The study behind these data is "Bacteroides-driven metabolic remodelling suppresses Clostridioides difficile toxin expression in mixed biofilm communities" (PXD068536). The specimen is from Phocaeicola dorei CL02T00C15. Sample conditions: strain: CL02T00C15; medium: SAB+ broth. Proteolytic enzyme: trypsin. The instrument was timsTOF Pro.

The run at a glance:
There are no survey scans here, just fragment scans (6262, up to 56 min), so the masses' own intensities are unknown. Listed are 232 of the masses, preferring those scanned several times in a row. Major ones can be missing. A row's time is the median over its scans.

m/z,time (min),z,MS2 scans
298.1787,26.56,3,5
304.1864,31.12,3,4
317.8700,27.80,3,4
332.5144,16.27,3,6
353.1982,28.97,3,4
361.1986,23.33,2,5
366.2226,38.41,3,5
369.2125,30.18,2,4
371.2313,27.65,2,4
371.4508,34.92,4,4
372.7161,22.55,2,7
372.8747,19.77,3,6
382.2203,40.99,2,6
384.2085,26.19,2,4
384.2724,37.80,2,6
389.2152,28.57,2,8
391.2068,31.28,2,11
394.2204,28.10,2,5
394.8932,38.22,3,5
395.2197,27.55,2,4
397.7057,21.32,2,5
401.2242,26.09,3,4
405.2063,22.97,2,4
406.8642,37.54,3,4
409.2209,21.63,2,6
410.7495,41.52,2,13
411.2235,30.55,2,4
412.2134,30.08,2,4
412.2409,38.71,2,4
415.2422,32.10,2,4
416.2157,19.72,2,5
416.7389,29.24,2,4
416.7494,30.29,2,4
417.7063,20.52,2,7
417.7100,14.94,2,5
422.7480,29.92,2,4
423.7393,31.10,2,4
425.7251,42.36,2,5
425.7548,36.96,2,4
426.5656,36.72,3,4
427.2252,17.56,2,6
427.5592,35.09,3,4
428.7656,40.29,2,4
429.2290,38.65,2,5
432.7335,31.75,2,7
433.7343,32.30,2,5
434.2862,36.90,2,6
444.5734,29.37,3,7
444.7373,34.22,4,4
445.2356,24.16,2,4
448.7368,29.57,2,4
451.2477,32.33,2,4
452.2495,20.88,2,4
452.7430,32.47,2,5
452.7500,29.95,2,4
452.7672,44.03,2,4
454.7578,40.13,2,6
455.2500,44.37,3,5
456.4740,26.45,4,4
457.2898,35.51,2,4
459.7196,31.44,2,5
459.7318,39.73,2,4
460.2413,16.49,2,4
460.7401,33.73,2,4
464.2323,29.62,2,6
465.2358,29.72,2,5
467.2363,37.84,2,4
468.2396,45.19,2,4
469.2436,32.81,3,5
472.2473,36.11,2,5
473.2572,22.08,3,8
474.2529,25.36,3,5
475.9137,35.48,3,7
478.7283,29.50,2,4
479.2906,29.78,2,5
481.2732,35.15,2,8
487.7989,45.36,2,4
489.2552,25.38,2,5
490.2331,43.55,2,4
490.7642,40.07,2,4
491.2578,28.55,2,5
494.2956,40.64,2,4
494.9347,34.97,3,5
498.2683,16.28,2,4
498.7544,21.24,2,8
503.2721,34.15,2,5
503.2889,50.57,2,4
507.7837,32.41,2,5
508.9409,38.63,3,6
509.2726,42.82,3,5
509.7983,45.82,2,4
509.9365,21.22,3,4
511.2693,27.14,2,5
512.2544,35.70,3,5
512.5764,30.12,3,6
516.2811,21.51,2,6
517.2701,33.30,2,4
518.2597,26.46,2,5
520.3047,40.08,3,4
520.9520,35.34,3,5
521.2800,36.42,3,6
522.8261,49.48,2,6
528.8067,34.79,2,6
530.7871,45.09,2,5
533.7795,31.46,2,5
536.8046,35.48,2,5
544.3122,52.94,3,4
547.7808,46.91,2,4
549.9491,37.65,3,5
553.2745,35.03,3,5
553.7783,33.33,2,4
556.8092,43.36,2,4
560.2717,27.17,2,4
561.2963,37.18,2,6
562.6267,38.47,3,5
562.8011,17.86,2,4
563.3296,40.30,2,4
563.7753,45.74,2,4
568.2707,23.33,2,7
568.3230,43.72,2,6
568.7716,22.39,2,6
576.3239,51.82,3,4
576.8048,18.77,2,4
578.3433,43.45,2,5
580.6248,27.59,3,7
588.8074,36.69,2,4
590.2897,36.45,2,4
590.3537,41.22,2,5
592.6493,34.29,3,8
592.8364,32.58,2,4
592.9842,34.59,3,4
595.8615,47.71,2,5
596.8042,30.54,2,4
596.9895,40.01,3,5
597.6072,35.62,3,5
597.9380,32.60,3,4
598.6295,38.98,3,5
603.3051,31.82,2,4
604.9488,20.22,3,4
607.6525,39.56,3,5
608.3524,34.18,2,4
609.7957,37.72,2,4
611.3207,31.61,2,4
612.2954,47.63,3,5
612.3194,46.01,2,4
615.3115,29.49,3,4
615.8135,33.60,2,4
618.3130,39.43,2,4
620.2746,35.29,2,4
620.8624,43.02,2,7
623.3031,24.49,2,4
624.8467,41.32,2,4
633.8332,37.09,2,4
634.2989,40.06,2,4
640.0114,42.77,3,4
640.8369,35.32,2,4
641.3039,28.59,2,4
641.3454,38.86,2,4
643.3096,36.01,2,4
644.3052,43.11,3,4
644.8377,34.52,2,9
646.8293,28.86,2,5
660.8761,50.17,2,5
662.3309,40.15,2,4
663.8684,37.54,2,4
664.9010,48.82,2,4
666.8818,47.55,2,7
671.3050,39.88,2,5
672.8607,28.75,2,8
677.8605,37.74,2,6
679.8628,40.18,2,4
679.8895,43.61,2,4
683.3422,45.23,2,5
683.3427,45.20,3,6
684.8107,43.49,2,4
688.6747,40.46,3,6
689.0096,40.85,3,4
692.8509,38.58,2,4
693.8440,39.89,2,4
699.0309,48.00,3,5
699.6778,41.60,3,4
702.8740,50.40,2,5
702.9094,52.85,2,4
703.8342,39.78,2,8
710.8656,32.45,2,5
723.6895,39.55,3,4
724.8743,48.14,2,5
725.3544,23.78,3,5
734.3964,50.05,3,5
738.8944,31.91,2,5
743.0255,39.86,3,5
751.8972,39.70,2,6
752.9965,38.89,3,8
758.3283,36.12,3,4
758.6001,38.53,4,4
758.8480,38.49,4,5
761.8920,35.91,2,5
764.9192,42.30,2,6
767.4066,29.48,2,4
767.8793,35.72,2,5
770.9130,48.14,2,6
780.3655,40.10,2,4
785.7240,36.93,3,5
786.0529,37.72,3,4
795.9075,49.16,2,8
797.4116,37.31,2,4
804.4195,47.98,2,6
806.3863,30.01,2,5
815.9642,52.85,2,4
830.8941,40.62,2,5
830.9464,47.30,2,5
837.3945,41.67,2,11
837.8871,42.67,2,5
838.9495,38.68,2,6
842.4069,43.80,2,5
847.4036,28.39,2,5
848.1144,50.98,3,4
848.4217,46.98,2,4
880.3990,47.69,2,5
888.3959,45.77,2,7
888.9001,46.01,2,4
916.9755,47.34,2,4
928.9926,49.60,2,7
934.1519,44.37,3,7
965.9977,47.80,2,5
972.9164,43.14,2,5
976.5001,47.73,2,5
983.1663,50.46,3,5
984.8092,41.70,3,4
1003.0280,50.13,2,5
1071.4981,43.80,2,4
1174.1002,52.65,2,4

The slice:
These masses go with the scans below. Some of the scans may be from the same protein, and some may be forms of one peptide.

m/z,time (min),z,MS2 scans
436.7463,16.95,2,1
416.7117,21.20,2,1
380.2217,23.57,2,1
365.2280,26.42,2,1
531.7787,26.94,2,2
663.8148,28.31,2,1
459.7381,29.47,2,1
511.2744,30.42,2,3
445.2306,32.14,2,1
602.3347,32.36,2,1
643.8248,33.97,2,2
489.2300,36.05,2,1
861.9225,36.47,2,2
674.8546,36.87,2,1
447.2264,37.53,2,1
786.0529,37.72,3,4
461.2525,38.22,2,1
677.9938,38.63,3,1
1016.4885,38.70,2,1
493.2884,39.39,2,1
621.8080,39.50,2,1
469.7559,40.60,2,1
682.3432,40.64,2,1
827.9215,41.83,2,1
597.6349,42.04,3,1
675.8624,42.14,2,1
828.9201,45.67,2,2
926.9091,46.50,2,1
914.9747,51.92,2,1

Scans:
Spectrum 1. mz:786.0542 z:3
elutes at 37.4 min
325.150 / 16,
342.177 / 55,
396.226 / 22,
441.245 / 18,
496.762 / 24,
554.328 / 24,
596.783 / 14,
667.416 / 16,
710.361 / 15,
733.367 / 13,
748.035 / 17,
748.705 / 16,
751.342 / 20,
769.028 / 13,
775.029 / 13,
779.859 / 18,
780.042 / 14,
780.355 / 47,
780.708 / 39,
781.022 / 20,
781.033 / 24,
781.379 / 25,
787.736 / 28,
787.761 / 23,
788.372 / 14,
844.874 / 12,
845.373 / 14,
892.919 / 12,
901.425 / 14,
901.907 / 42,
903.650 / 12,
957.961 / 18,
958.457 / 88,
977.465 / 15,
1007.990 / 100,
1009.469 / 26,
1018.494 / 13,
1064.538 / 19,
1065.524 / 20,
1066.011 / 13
Fragment assignments: no assignments
Candidate: no reliable match

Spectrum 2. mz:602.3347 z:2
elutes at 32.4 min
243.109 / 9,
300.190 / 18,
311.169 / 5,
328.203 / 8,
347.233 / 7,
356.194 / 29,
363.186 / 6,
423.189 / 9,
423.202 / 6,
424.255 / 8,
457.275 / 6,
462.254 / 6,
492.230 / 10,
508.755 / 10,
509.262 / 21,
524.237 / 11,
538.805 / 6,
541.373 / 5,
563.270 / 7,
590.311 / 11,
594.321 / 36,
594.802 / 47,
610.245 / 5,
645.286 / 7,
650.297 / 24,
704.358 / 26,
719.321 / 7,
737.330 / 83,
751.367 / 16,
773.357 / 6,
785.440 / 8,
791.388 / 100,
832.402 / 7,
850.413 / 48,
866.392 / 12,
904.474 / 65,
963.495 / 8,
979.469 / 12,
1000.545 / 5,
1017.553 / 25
Fragment assignments:
791.388 y7
904.474 y8
704.358 y6
1017.553 y9
300.190 b3
590.311 y5
347.233 y3
462.254 y4
Candidate: SVILSNQDSLK
Reliability: 99%
From: Clostripain-related cysteine peptidase (RVH45_04205, A0AAE4LSF3)
Likely also present: GANLLSSAEDTK (2+, m/z 603.30): b3 243.109, b4 356.194, y3 363.186, y4 492.230, y6 650.297, y7 737.330, y8 850.413, y9 963.495

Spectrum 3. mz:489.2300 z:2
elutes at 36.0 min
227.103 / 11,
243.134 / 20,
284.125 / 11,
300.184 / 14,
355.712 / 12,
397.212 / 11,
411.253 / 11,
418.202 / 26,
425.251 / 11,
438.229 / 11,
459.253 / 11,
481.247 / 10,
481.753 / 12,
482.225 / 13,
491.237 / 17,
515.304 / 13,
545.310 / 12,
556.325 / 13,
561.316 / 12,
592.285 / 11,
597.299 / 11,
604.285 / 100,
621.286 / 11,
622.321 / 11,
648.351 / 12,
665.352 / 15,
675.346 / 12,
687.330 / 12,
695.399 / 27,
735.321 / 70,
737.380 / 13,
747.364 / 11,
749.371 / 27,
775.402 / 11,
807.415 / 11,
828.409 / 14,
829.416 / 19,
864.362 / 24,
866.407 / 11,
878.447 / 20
Fragment assignments:
604.285 y5
735.321 y6
418.202 y4
864.362 y7
243.134 b2
Candidate: IEMWGEGR
Reliability: 99%
From: RagB/SusD family nutrient uptake outer membrane protein (F2Y51_05465, A0A4Q5HYQ3)

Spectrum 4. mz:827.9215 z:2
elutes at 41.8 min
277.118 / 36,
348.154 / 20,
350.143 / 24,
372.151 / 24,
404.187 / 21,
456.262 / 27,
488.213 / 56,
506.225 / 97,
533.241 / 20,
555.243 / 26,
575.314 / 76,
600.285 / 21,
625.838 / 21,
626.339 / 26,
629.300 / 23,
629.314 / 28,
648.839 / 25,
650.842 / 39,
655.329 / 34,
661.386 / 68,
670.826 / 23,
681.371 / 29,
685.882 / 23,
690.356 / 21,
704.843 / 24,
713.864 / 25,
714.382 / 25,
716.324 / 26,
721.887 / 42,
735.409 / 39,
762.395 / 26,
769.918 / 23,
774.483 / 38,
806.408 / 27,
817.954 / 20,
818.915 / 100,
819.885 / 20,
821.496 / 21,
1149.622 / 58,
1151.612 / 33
Fragment assignments:
818.915 prec-H2O++
506.225 b5
575.314 y11++
661.386 y7
1149.622 y11
488.213 b5-H2O
774.483 y8
277.118 b2
626.339 y12++ isotope
625.838 y12++
348.154 b3
Candidate: FEAGTPDYIGTTALAK
Reliability: 90%
From: Probable cysteine desulfurase (sufS, A0A858XHK7)

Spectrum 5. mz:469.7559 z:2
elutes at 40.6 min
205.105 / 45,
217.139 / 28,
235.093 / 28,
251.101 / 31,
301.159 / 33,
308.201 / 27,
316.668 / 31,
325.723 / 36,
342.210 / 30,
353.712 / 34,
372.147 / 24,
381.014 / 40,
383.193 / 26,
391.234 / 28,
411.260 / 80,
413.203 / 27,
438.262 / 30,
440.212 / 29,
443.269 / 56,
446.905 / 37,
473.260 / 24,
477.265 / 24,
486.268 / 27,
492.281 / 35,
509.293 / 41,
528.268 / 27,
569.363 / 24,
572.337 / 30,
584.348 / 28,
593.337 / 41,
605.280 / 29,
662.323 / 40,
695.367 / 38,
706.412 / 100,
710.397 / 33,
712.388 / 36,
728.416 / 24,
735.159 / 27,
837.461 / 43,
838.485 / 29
Fragment assignments:
706.412 y6
837.461 y7
593.337 y5
492.281 y4
353.712 y6++
391.234 y3
Candidate: TMLTTIMK
Reliability: 98%
From: RagB/SusD family nutrient uptake outer membrane protein (F2Y51_05465, A0A4Q5HYQ3)

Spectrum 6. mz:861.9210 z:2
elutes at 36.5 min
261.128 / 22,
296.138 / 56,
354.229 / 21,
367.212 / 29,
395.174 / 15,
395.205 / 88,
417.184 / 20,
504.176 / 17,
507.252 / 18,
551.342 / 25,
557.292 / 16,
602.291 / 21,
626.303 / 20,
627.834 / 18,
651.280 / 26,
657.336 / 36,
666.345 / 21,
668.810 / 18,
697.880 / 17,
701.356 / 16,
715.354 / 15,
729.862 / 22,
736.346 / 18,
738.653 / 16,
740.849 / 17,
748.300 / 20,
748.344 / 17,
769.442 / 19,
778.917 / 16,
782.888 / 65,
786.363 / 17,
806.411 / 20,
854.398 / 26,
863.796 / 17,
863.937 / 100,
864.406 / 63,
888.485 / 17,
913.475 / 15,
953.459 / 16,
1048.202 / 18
Fragment assignments:
395.205 b4
782.888 y13++
296.138 b3
657.336 b6
367.212 a4
715.354 b13-H2O++
Candidate: SAHVYVNYAEAEIEK
Reliability: 90%
From: Acyl-CoA dehydrogenase (E1J06_17690, A0AAX2R929)

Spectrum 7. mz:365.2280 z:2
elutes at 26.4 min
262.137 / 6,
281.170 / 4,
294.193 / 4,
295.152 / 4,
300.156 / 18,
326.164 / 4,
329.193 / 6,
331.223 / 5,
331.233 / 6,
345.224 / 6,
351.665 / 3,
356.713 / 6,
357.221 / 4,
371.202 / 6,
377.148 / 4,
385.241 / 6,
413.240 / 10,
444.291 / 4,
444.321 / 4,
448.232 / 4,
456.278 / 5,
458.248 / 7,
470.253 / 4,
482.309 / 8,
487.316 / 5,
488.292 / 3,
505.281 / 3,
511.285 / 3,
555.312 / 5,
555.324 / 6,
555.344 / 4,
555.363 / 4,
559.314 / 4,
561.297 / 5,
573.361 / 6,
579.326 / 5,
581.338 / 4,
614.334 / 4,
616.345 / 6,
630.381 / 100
Fragment assignments:
630.381 y6
300.156 internal GEL
413.240 internal GELI
331.233 y3
356.713 prec-NH3++
573.361 y5
444.321 y4
555.344 y5-H2O
Candidate: VGELIAK
Reliability: 70%
Lower-ranked matches: another sequence or form - 30%
From: Large ribosomal subunit protein uL18 (rplR, A0A076IVQ7), if the peptide is right

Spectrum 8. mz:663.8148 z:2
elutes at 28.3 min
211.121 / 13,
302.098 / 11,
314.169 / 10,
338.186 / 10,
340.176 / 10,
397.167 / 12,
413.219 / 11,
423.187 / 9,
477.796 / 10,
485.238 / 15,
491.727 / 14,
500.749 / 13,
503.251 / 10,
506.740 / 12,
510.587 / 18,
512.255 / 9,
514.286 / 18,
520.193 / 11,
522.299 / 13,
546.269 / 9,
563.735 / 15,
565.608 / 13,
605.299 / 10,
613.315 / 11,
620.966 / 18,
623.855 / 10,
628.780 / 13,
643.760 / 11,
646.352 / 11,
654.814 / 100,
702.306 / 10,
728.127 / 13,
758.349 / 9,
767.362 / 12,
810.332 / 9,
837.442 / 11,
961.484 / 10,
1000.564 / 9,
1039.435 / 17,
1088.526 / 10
Fragment assignments:
654.814 prec-H2O++
1039.435 b9
211.121 a2
1088.526 y9
Candidate: HTDAQEELDIR
Reliability: 60%
Lower-ranked matches: another sequence or form - 40%
From: DUF5033 domain-containing protein (E1I98_23340, A0A076IW22), if the peptide is right

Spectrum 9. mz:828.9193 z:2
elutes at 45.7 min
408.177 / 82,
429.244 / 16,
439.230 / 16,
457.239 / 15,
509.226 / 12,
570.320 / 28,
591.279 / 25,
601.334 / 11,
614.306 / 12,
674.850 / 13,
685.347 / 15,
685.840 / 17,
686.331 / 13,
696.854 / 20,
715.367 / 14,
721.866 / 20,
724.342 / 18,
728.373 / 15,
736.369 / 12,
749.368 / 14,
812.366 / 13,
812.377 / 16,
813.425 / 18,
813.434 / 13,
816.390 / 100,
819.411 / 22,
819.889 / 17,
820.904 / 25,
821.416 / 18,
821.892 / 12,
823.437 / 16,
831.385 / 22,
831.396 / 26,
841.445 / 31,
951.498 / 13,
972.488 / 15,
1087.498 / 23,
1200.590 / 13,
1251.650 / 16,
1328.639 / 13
Fragment assignments: no assignments
Candidate: no peptide assigned

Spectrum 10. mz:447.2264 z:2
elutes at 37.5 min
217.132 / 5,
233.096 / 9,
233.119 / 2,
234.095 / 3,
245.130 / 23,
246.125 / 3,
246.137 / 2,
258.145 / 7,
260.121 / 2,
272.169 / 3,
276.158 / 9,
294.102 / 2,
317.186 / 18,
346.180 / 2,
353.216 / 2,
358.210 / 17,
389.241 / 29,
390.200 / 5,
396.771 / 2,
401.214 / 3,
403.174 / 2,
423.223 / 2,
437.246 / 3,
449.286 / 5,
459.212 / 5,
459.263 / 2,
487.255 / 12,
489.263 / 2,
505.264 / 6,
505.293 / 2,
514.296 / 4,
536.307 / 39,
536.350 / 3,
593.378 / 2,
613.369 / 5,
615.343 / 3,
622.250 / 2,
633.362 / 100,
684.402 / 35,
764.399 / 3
Fragment assignments:
633.362 y5
536.307 y4
389.241 y3
245.130 internal PF
317.186 y5++
487.255 internal PFIE
233.096 a2
276.158 y2
258.145 y2-H2O
217.132 internal PF-CO
390.200 internal FIE
615.343 y5-H2O
764.399 y6
Candidate: EMPFIEK
Reliability: 99%
From: TlpA family protein disulfide reductase (F2Y51_03190, A0A4Q5HTY2)

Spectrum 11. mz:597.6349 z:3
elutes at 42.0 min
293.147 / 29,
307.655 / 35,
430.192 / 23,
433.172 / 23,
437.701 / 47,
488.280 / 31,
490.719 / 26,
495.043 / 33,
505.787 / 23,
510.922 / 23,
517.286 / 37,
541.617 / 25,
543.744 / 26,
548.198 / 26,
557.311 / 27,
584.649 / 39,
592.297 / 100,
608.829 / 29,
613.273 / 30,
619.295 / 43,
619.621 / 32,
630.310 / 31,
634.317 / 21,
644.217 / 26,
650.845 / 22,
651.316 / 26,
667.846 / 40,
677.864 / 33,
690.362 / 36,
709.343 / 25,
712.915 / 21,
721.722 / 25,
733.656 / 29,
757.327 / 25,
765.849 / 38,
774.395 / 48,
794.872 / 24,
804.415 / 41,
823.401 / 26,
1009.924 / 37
Fragment assignments:
592.297 b10-NH3++
437.701 b7++
804.415 y7
690.362 y6
613.273 b5
651.316 b11++
430.192 internal NVTD
Candidate: GRFDHFNINVTDLDK
Reliability: 90%
From: Lactoylglutathione lyase (GKD17_09035, A0A858XLJ3)

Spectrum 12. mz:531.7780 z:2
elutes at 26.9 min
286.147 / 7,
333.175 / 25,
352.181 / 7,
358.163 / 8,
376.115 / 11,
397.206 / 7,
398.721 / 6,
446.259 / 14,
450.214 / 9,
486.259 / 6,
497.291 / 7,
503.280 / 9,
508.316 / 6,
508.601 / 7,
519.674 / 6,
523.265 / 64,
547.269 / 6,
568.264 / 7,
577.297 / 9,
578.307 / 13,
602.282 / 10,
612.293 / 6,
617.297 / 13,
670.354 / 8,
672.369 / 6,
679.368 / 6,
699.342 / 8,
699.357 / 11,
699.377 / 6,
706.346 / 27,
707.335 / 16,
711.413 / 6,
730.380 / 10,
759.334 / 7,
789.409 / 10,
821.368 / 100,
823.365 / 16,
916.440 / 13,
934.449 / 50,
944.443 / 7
Fragment assignments:
821.368 y7
523.265 prec-NH3++
934.449 y8
706.346 y6
333.175 y3
446.259 y4
916.440 b8
617.297 b5
376.115 internal DEM
730.380 b6
577.297 y5
450.214 b8-NH3++
486.259 b4
Candidate: KIDEMLGEK
Reliability: 99%
From: TlpA family protein disulfide reductase (F2Y51_03190, A0A4Q5HTY2)

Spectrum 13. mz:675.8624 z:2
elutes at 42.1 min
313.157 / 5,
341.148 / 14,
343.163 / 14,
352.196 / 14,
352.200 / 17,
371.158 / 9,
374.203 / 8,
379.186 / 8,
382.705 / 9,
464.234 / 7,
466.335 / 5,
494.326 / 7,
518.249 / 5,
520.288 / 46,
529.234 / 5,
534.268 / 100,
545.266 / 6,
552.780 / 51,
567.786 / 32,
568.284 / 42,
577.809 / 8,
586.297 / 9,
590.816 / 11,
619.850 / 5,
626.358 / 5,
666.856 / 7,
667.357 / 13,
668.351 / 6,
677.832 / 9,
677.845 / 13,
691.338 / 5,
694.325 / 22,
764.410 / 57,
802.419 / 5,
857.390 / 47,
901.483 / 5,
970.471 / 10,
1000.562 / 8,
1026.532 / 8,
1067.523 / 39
Fragment assignments:
534.268 y9++
857.390 y7
1067.523 y9
694.325 y6
970.471 y8
666.856 prec-H2O++
464.234 y4
Candidate: LGIPIYTESETK
Reliability: 99%
From: RagB/SusD family nutrient uptake outer membrane protein (F2Y51_05465, A0A4Q5HYQ3)

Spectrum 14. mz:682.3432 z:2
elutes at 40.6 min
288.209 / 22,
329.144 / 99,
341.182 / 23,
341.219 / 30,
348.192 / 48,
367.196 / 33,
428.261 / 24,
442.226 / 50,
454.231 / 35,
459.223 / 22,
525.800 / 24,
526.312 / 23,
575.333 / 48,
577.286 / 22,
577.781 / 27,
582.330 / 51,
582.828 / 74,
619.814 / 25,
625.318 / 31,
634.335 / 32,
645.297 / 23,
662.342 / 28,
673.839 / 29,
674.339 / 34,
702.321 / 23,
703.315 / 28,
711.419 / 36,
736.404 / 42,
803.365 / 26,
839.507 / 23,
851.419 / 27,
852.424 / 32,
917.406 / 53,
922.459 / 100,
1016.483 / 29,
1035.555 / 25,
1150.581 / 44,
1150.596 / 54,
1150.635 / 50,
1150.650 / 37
Fragment assignments:
922.459 y8
329.144 b3
442.226 b4
1150.581 y10
736.404 y6
674.339 prec-NH3++ isotope
367.196 y3
852.424 b8-NH3
625.318 y11++
673.839 prec-NH3++
851.419 y7
1035.555 y9
Candidate: NVDIADLQQYGK
Reliability: 99%
From: Clostripain-related cysteine peptidase (RVH45_04205, A0AAE4LSF3)

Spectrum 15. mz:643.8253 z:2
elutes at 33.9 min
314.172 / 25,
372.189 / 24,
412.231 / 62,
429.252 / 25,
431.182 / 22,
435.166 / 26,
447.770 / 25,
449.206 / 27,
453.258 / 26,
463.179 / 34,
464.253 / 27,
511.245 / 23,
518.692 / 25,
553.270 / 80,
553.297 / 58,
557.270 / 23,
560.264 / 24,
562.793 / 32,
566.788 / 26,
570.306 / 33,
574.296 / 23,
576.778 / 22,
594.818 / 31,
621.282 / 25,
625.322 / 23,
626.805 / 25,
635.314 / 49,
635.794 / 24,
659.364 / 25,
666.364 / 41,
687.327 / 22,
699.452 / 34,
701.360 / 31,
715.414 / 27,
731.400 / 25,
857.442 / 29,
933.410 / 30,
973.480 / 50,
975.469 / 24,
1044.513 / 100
Fragment assignments:
1044.513 y9
553.270 y4
973.480 y8
635.314 prec-NH3++
666.364 y5
314.172 b3
621.282 b6
Candidate: IEAGSYIYNTR
Reliability: 90%
From: Elongation factor G (fusA, A0A076IXG3)

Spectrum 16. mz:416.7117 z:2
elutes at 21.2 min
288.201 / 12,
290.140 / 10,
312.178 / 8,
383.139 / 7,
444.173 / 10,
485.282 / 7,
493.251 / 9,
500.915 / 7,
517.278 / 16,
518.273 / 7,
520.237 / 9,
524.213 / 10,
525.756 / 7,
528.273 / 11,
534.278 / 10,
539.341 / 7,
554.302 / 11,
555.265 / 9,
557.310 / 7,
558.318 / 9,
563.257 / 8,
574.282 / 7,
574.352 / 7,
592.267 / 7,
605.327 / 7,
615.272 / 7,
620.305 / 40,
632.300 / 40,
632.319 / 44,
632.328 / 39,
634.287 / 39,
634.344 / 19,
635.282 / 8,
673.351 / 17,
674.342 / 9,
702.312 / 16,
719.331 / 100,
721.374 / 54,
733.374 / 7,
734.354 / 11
Fragment assignments:
719.331 y6
632.300 y5
517.278 y4
702.312 y6-NH3
288.201 y2
615.272 y5-NH3
Candidate: ISDNDIR
Reliability: 98%
From: RagB/SusD family nutrient uptake outer membrane protein (F2Y51_05465, A0A4Q5HYQ3)

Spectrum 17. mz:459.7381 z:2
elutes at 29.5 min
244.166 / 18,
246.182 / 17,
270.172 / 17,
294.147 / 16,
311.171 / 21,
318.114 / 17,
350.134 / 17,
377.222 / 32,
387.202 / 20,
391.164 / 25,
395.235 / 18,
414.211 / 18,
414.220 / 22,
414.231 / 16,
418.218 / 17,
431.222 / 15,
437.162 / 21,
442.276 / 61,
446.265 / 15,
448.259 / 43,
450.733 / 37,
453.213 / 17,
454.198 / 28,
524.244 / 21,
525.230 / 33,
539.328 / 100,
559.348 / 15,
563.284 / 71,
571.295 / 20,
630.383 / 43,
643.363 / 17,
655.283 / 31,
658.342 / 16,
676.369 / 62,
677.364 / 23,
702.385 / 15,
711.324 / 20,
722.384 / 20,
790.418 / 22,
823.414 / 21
Fragment assignments:
563.284 y5
676.369 y6
448.259 y4
450.733 prec-H2O++
525.230 b5-NH3
377.222 y3
655.283 b6-H2O
454.198 b4-NH3
790.418 y7
524.244 b5-H2O
387.202 y7-NH3++
318.114 internal DAM
246.182 y2
453.213 b4-H2O
Candidate: QNLDAMVK
Reliability: 99%
From: Acyl-CoA dehydrogenase (E1J06_17690, A0AAX2R929)

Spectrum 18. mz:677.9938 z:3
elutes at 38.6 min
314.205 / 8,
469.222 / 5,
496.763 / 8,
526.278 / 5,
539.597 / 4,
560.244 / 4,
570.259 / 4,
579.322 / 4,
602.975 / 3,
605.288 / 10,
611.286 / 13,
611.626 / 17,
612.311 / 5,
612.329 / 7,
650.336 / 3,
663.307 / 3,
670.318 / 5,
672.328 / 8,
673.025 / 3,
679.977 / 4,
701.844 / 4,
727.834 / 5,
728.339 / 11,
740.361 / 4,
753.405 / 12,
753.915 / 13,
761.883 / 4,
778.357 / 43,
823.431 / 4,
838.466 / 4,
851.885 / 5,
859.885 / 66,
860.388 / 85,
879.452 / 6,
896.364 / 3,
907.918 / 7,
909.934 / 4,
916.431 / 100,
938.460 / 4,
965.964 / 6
Fragment assignments:
916.431 y15++
860.388 y14++ isotope
859.885 y14++
778.357 y13++
611.626 y15+++ isotope
611.286 y15+++
314.205 b3
907.918 y15-NH3++
965.964 y16++
670.318 y11++
727.834 y12++
823.431 y7
938.460 y8
Candidate: TVIYTDYTHDPTSSLYR
Reliability: 99%
From: Clostripain-related cysteine peptidase (RVH45_04205, A0AAE4LSF3)

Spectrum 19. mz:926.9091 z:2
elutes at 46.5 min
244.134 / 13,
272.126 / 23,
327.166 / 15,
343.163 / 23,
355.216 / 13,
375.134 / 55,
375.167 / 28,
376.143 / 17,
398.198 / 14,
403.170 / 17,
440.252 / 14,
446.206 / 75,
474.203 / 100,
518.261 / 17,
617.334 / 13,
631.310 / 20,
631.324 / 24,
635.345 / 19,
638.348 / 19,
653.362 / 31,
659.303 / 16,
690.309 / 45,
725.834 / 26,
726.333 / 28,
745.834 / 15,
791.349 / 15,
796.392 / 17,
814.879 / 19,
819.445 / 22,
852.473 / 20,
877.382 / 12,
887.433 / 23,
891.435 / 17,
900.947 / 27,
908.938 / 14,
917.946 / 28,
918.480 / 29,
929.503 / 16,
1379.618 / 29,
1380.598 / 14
Fragment assignments:
474.203 b5
446.206 a5
375.134 internal GDMA
690.309 y12++
1379.618 y12
726.333 y13++ isotope
725.834 y13++
272.126 b3
891.435 y8
403.170 b4
518.261 y5
791.349 y14++
244.134 a3
877.382 y16++
Candidate: VGDMAPDFEMELADGQK
Reliability: 90%
From: TlpA family protein disulfide reductase (F2Y51_03190, A0A4Q5HTY2)

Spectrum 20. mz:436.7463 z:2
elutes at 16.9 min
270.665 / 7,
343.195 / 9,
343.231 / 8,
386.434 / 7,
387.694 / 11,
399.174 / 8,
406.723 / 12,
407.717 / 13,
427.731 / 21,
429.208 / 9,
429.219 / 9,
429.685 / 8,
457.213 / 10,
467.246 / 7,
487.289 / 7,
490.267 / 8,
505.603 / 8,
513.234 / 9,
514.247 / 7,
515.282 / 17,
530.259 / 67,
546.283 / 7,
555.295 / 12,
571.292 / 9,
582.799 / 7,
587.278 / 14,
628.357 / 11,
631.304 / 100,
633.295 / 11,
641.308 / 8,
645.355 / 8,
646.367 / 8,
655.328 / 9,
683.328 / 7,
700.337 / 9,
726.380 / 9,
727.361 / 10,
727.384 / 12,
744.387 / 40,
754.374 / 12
Fragment assignments:
631.304 y5
530.259 y4
744.387 y6
727.361 y6-NH3
513.234 y4-NH3
726.380 y6-H2O
343.231 b3
Candidate: KLTPEER
Reliability: 85%
Lower-ranked matches: another sequence or form - 15%
From: Acyl-CoA dehydrogenase (E1J06_17690, A0AAX2R929)

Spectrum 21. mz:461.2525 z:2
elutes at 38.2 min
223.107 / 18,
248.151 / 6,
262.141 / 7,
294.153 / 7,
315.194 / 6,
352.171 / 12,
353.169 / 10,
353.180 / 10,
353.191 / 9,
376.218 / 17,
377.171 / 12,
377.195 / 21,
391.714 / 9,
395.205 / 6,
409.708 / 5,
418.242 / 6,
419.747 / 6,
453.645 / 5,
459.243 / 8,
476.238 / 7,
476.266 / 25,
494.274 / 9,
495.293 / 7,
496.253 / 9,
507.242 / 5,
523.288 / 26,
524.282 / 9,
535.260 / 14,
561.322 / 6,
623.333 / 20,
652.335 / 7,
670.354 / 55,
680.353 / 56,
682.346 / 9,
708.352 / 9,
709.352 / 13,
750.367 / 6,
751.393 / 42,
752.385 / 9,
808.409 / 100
Fragment assignments:
808.409 y8
680.353 y6
751.393 y7
476.266 y4
377.195 y3
623.333 y5
459.243 y4-NH3
Candidate: LGAGFVMAR
Reliability: 99%
From: Adenine phosphoribosyltransferase (apt, A0A5C6LHI2)

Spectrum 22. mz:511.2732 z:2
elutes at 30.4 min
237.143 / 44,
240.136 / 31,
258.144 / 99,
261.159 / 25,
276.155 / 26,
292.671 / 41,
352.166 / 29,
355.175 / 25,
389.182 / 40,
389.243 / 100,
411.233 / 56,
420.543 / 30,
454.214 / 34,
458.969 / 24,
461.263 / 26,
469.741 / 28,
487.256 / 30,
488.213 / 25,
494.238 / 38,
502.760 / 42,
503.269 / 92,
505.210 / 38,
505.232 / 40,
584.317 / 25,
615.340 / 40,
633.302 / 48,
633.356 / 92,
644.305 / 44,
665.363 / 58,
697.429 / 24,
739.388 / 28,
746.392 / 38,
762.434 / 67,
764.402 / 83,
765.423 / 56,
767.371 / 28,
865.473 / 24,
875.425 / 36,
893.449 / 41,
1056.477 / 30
Compared with scan 10, the neutral mass is about 128.09 Da heavier. Recurring here: scan 10's y2, y3, y5 and y6.
Fragment assignments:
389.243 y3
258.144 b2
633.356 y5
764.402 y6
633.302 b5
502.760 prec-NH3++
893.449 y7
389.182 b3
615.340 y5-H2O
505.210 internal EMPF
746.392 b6
875.425 b7
240.136 b2-H2O
487.256 internal PFIE
276.155 y2
261.159 internal FI
Candidate: KEMPFIEK
Reliability: 99%
From: TlpA family protein disulfide reductase (F2Y51_03190, A0A4Q5HTY2)

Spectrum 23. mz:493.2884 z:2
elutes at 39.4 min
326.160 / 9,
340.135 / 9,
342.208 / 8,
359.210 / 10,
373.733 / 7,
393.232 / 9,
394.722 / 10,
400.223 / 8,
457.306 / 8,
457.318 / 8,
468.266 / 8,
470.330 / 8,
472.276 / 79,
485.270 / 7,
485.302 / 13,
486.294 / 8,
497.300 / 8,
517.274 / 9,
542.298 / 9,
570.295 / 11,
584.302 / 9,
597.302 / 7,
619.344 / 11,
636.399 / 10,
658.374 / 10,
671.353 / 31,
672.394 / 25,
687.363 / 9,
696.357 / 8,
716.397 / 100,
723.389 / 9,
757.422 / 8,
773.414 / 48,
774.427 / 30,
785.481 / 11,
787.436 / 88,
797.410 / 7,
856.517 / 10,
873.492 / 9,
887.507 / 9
Fragment assignments:
672.394 y6
785.481 y7
856.517 y8
470.330 y4
Candidate: EALSDLPIK
Reliability: 70%
Lower-ranked matches: another sequence or form - 30%
From: 1-deoxy-D-xylulose 5-phosphate reductoisomerase (dxr, A0AB35CBV5), if the peptide is right

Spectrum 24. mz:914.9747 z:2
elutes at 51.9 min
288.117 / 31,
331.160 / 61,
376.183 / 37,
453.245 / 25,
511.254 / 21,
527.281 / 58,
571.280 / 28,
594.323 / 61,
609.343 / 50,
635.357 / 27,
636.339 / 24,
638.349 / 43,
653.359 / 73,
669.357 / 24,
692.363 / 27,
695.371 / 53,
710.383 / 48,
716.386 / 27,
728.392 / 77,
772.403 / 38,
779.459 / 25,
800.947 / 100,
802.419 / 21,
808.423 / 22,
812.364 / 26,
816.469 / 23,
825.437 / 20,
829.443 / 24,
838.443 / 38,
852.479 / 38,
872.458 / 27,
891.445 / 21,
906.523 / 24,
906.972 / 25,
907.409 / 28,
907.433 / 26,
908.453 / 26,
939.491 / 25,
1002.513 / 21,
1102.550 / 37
Fragment assignments:
288.117 b3
716.386 y7
812.364 b8-H2O
511.254 b6-H2O
Candidate: TADLAGDWLAVSPLTGNK
Reliability: 60%
Lower-ranked matches: another sequence or form - 40%
From: BACON domain-containing protein (DWW04_08635, A0A412ZCU8), if the peptide is right

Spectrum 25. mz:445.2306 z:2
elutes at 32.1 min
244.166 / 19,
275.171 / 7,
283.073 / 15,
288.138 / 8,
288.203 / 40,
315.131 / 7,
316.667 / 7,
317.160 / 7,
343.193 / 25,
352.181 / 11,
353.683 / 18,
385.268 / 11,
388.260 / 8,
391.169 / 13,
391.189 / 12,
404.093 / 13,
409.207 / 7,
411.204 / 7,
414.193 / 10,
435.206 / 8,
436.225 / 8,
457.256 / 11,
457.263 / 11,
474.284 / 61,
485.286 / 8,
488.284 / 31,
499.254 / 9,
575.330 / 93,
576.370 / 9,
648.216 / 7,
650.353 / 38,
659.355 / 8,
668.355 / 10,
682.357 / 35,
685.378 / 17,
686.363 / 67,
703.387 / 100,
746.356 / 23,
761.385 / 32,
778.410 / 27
Fragment assignments:
703.387 y5
575.330 y4
686.363 y5-NH3
474.284 y3
288.203 y2
343.193 y5-H2O++
685.378 y5-H2O
457.256 y3-NH3
436.225 prec-H2O++
315.131 b3
Candidate: GEQTWLR
Reliability: 98%
From: DUF5033 domain-containing protein (E1I98_23340, A0A076IW22)

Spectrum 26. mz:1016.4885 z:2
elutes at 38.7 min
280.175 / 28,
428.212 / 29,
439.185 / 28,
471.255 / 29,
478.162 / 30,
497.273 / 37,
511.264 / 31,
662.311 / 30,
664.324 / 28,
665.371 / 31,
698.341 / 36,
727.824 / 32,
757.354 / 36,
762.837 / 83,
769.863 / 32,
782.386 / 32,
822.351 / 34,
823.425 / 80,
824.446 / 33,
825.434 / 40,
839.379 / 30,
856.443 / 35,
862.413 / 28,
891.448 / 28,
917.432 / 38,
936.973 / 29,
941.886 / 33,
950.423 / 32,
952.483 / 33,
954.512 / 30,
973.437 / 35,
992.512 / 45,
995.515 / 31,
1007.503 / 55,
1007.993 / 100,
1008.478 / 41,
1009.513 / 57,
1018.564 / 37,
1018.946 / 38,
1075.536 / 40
Fragment assignments:
1007.993 prec-NH3++
823.425 y7
1075.536 y9
727.824 y12++
Candidate: TVIYTDYTHDPTSSLYR
Reliability: 60%
Lower-ranked matches: another sequence or form - 40%
From: Clostripain-related cysteine peptidase (RVH45_04205, A0AAE4LSF3), if the peptide is right

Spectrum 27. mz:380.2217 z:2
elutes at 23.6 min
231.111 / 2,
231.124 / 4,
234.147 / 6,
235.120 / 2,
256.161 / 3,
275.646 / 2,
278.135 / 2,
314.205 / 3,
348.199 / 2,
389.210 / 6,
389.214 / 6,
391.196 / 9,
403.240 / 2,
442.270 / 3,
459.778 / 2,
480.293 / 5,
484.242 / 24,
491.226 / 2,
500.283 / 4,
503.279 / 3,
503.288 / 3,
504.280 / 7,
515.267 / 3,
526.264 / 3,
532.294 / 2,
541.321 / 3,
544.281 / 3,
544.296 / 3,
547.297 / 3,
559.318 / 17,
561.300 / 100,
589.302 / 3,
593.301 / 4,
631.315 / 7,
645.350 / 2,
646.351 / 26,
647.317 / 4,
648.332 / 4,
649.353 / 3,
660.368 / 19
Fragment assignments:
561.300 y5
660.368 y6
391.196 y3
504.280 y4
256.161 b3
544.281 y5-NH3
Candidate: VVGIESR
Reliability: 95%
From: Adenine phosphoribosyltransferase (apt, A0A5C6LHI2)

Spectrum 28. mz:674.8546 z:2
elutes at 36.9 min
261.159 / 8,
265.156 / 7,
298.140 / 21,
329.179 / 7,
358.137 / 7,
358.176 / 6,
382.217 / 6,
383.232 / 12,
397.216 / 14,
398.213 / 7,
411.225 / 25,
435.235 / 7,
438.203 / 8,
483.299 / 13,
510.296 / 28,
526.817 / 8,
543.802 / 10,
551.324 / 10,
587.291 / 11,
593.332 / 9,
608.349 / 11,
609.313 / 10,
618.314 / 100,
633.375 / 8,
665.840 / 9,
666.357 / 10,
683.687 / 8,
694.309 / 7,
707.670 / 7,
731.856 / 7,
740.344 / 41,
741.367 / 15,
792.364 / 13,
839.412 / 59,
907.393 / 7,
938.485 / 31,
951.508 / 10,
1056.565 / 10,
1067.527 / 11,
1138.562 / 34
Fragment assignments:
618.314 y11++
839.412 y7
740.344 y6
1138.562 y10
938.485 y8
510.296 b5
411.225 b4
298.140 internal PAE
383.232 a4
1067.527 y9
609.313 y11-H2O++
665.840 prec-H2O++
Candidate: LPAEVVEETYAK
Reliability: 99%
From: Adenine phosphoribosyltransferase (apt, A0A5C6LHI2)

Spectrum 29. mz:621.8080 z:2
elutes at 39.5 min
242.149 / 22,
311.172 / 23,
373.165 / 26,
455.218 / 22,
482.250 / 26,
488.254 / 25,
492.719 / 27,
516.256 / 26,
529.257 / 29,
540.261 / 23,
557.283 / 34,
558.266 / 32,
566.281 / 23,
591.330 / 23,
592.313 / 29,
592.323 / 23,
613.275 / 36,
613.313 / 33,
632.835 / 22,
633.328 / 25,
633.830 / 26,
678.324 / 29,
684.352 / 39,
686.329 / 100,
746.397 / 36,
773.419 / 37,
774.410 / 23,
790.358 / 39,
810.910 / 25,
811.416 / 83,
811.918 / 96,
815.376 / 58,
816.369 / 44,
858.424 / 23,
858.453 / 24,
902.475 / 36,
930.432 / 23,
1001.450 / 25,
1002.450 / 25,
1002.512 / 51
Fragment assignments:
686.329 y6
815.376 y7
613.275 prec-NH3++
558.266 y4
492.719 y8-NH3++
1002.450 y8 isotope
1001.450 y8
540.261 y4-H2O
242.149 b3
Candidate: LGAWEGAYGYR
Reliability: 65%
Lower-ranked matches: another sequence or form - 35%
From: BACON domain-containing protein (DWW04_08635, A0A412ZCU8), if the peptide is right

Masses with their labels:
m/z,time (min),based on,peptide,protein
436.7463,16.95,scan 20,KLTPEER,Acyl-CoA dehydrogenase (A0AAX2R929)
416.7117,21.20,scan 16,ISDNDIR,RagB/SusD family nutrient uptake outer membrane protein (A0A4Q5HYQ3)
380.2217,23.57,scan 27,VVGIESR,apt
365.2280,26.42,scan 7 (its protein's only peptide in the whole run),VGELIAK (uncertain),"rplR, if the peptide is right (rests on one peptide)"
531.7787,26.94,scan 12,KIDEMLGEK,TlpA family protein disulfide reductase (A0A4Q5HTY2)
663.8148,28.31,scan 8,HTDAQEELDIR (uncertain),"DUF5033 domain-containing protein (A0A076IW22), if the peptide is right"
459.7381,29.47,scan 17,QNLDAMVK,Acyl-CoA dehydrogenase (A0AAX2R929)
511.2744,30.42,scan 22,KEMPFIEK,TlpA family protein disulfide reductase (A0A4Q5HTY2)
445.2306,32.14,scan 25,GEQTWLR,DUF5033 domain-containing protein (A0A076IW22)
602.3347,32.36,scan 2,SVILSNQDSLK,Clostripain-related cysteine peptidase (A0AAE4LSF3)
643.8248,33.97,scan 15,IEAGSYIYNTR,fusA
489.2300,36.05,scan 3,IEMWGEGR,RagB/SusD family nutrient uptake outer membrane protein (A0A4Q5HYQ3)
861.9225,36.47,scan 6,SAHVYVNYAEAEIEK,Acyl-CoA dehydrogenase (A0AAX2R929)
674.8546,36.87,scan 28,LPAEVVEETYAK,apt
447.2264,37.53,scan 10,EMPFIEK,TlpA family protein disulfide reductase (A0A4Q5HTY2)
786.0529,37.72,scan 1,unlabelled,-
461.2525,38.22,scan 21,LGAGFVMAR,apt
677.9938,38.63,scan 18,TVIYTDYTHDPTSSLYR,Clostripain-related cysteine peptidase (A0AAE4LSF3)
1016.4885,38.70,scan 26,TVIYTDYTHDPTSSLYR (uncertain),"Clostripain-related cysteine peptidase (A0AAE4LSF3), if the peptide is right"
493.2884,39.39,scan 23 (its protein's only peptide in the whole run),EALSDLPIK (uncertain),"dxr, if the peptide is right (rests on one peptide)"
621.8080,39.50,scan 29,LGAWEGAYGYR (uncertain),"BACON domain-containing protein (A0A412ZCU8), if the peptide is right"
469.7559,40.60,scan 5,TMLTTIMK,RagB/SusD family nutrient uptake outer membrane protein (A0A4Q5HYQ3)
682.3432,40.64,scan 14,NVDIADLQQYGK,Clostripain-related cysteine peptidase (A0AAE4LSF3)
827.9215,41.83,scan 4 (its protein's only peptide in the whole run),FEAGTPDYIGTTALAK,sufS (rests on one peptide)
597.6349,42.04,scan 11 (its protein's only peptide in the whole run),GRFDHFNINVTDLDK,Lactoylglutathione lyase (A0A858XLJ3) (rests on one peptide)
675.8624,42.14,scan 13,LGIPIYTESETK,RagB/SusD family nutrient uptake outer membrane protein (A0A4Q5HYQ3)
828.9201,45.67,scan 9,unlabelled,-
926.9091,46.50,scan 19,VGDMAPDFEMELADGQK,TlpA family protein disulfide reductase (A0A4Q5HTY2)
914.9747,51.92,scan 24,TADLAGDWLAVSPLTGNK (uncertain),"BACON domain-containing protein (A0A412ZCU8), if the peptide is right"

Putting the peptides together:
- Scans 2, 14 and 18: 3 peptides of Clostripain-related cysteine peptidase (RVH45_04205, A0AAE4LSF3). These scans cover residues 297-319 and 354-370 of its 420 residues. Scan 26 may belong here too.
- Scans 3, 5, 13 and 16: 4 peptides of RagB/SusD family nutrient uptake outer membrane protein (F2Y51_05465, A0A4Q5HYQ3). These scans cover residues 176-187, 325-331, 404-411 and 436-443 of its 498 residues.
- Scans 6, 17 and 20: 3 peptides of Acyl-CoA dehydrogenase (E1J06_17690, A0AAX2R929). These scans cover residues 93-100, 370-376 and 536-550 of its 568 residues.
- Scans 10, 12, 19 and 22: 4 peptides of TlpA family protein disulfide reductase (F2Y51_03190, A0A4Q5HTY2). These scans cover residues 36-52, 77-84 and 172-180 of its 180 residues.
- Scans 21, 27 and 28: 3 peptides of Adenine phosphoribosyltransferase (apt, A0A5C6LHI2). These scans cover residues 55-61, 73-81 and 86-97 of its 174 residues.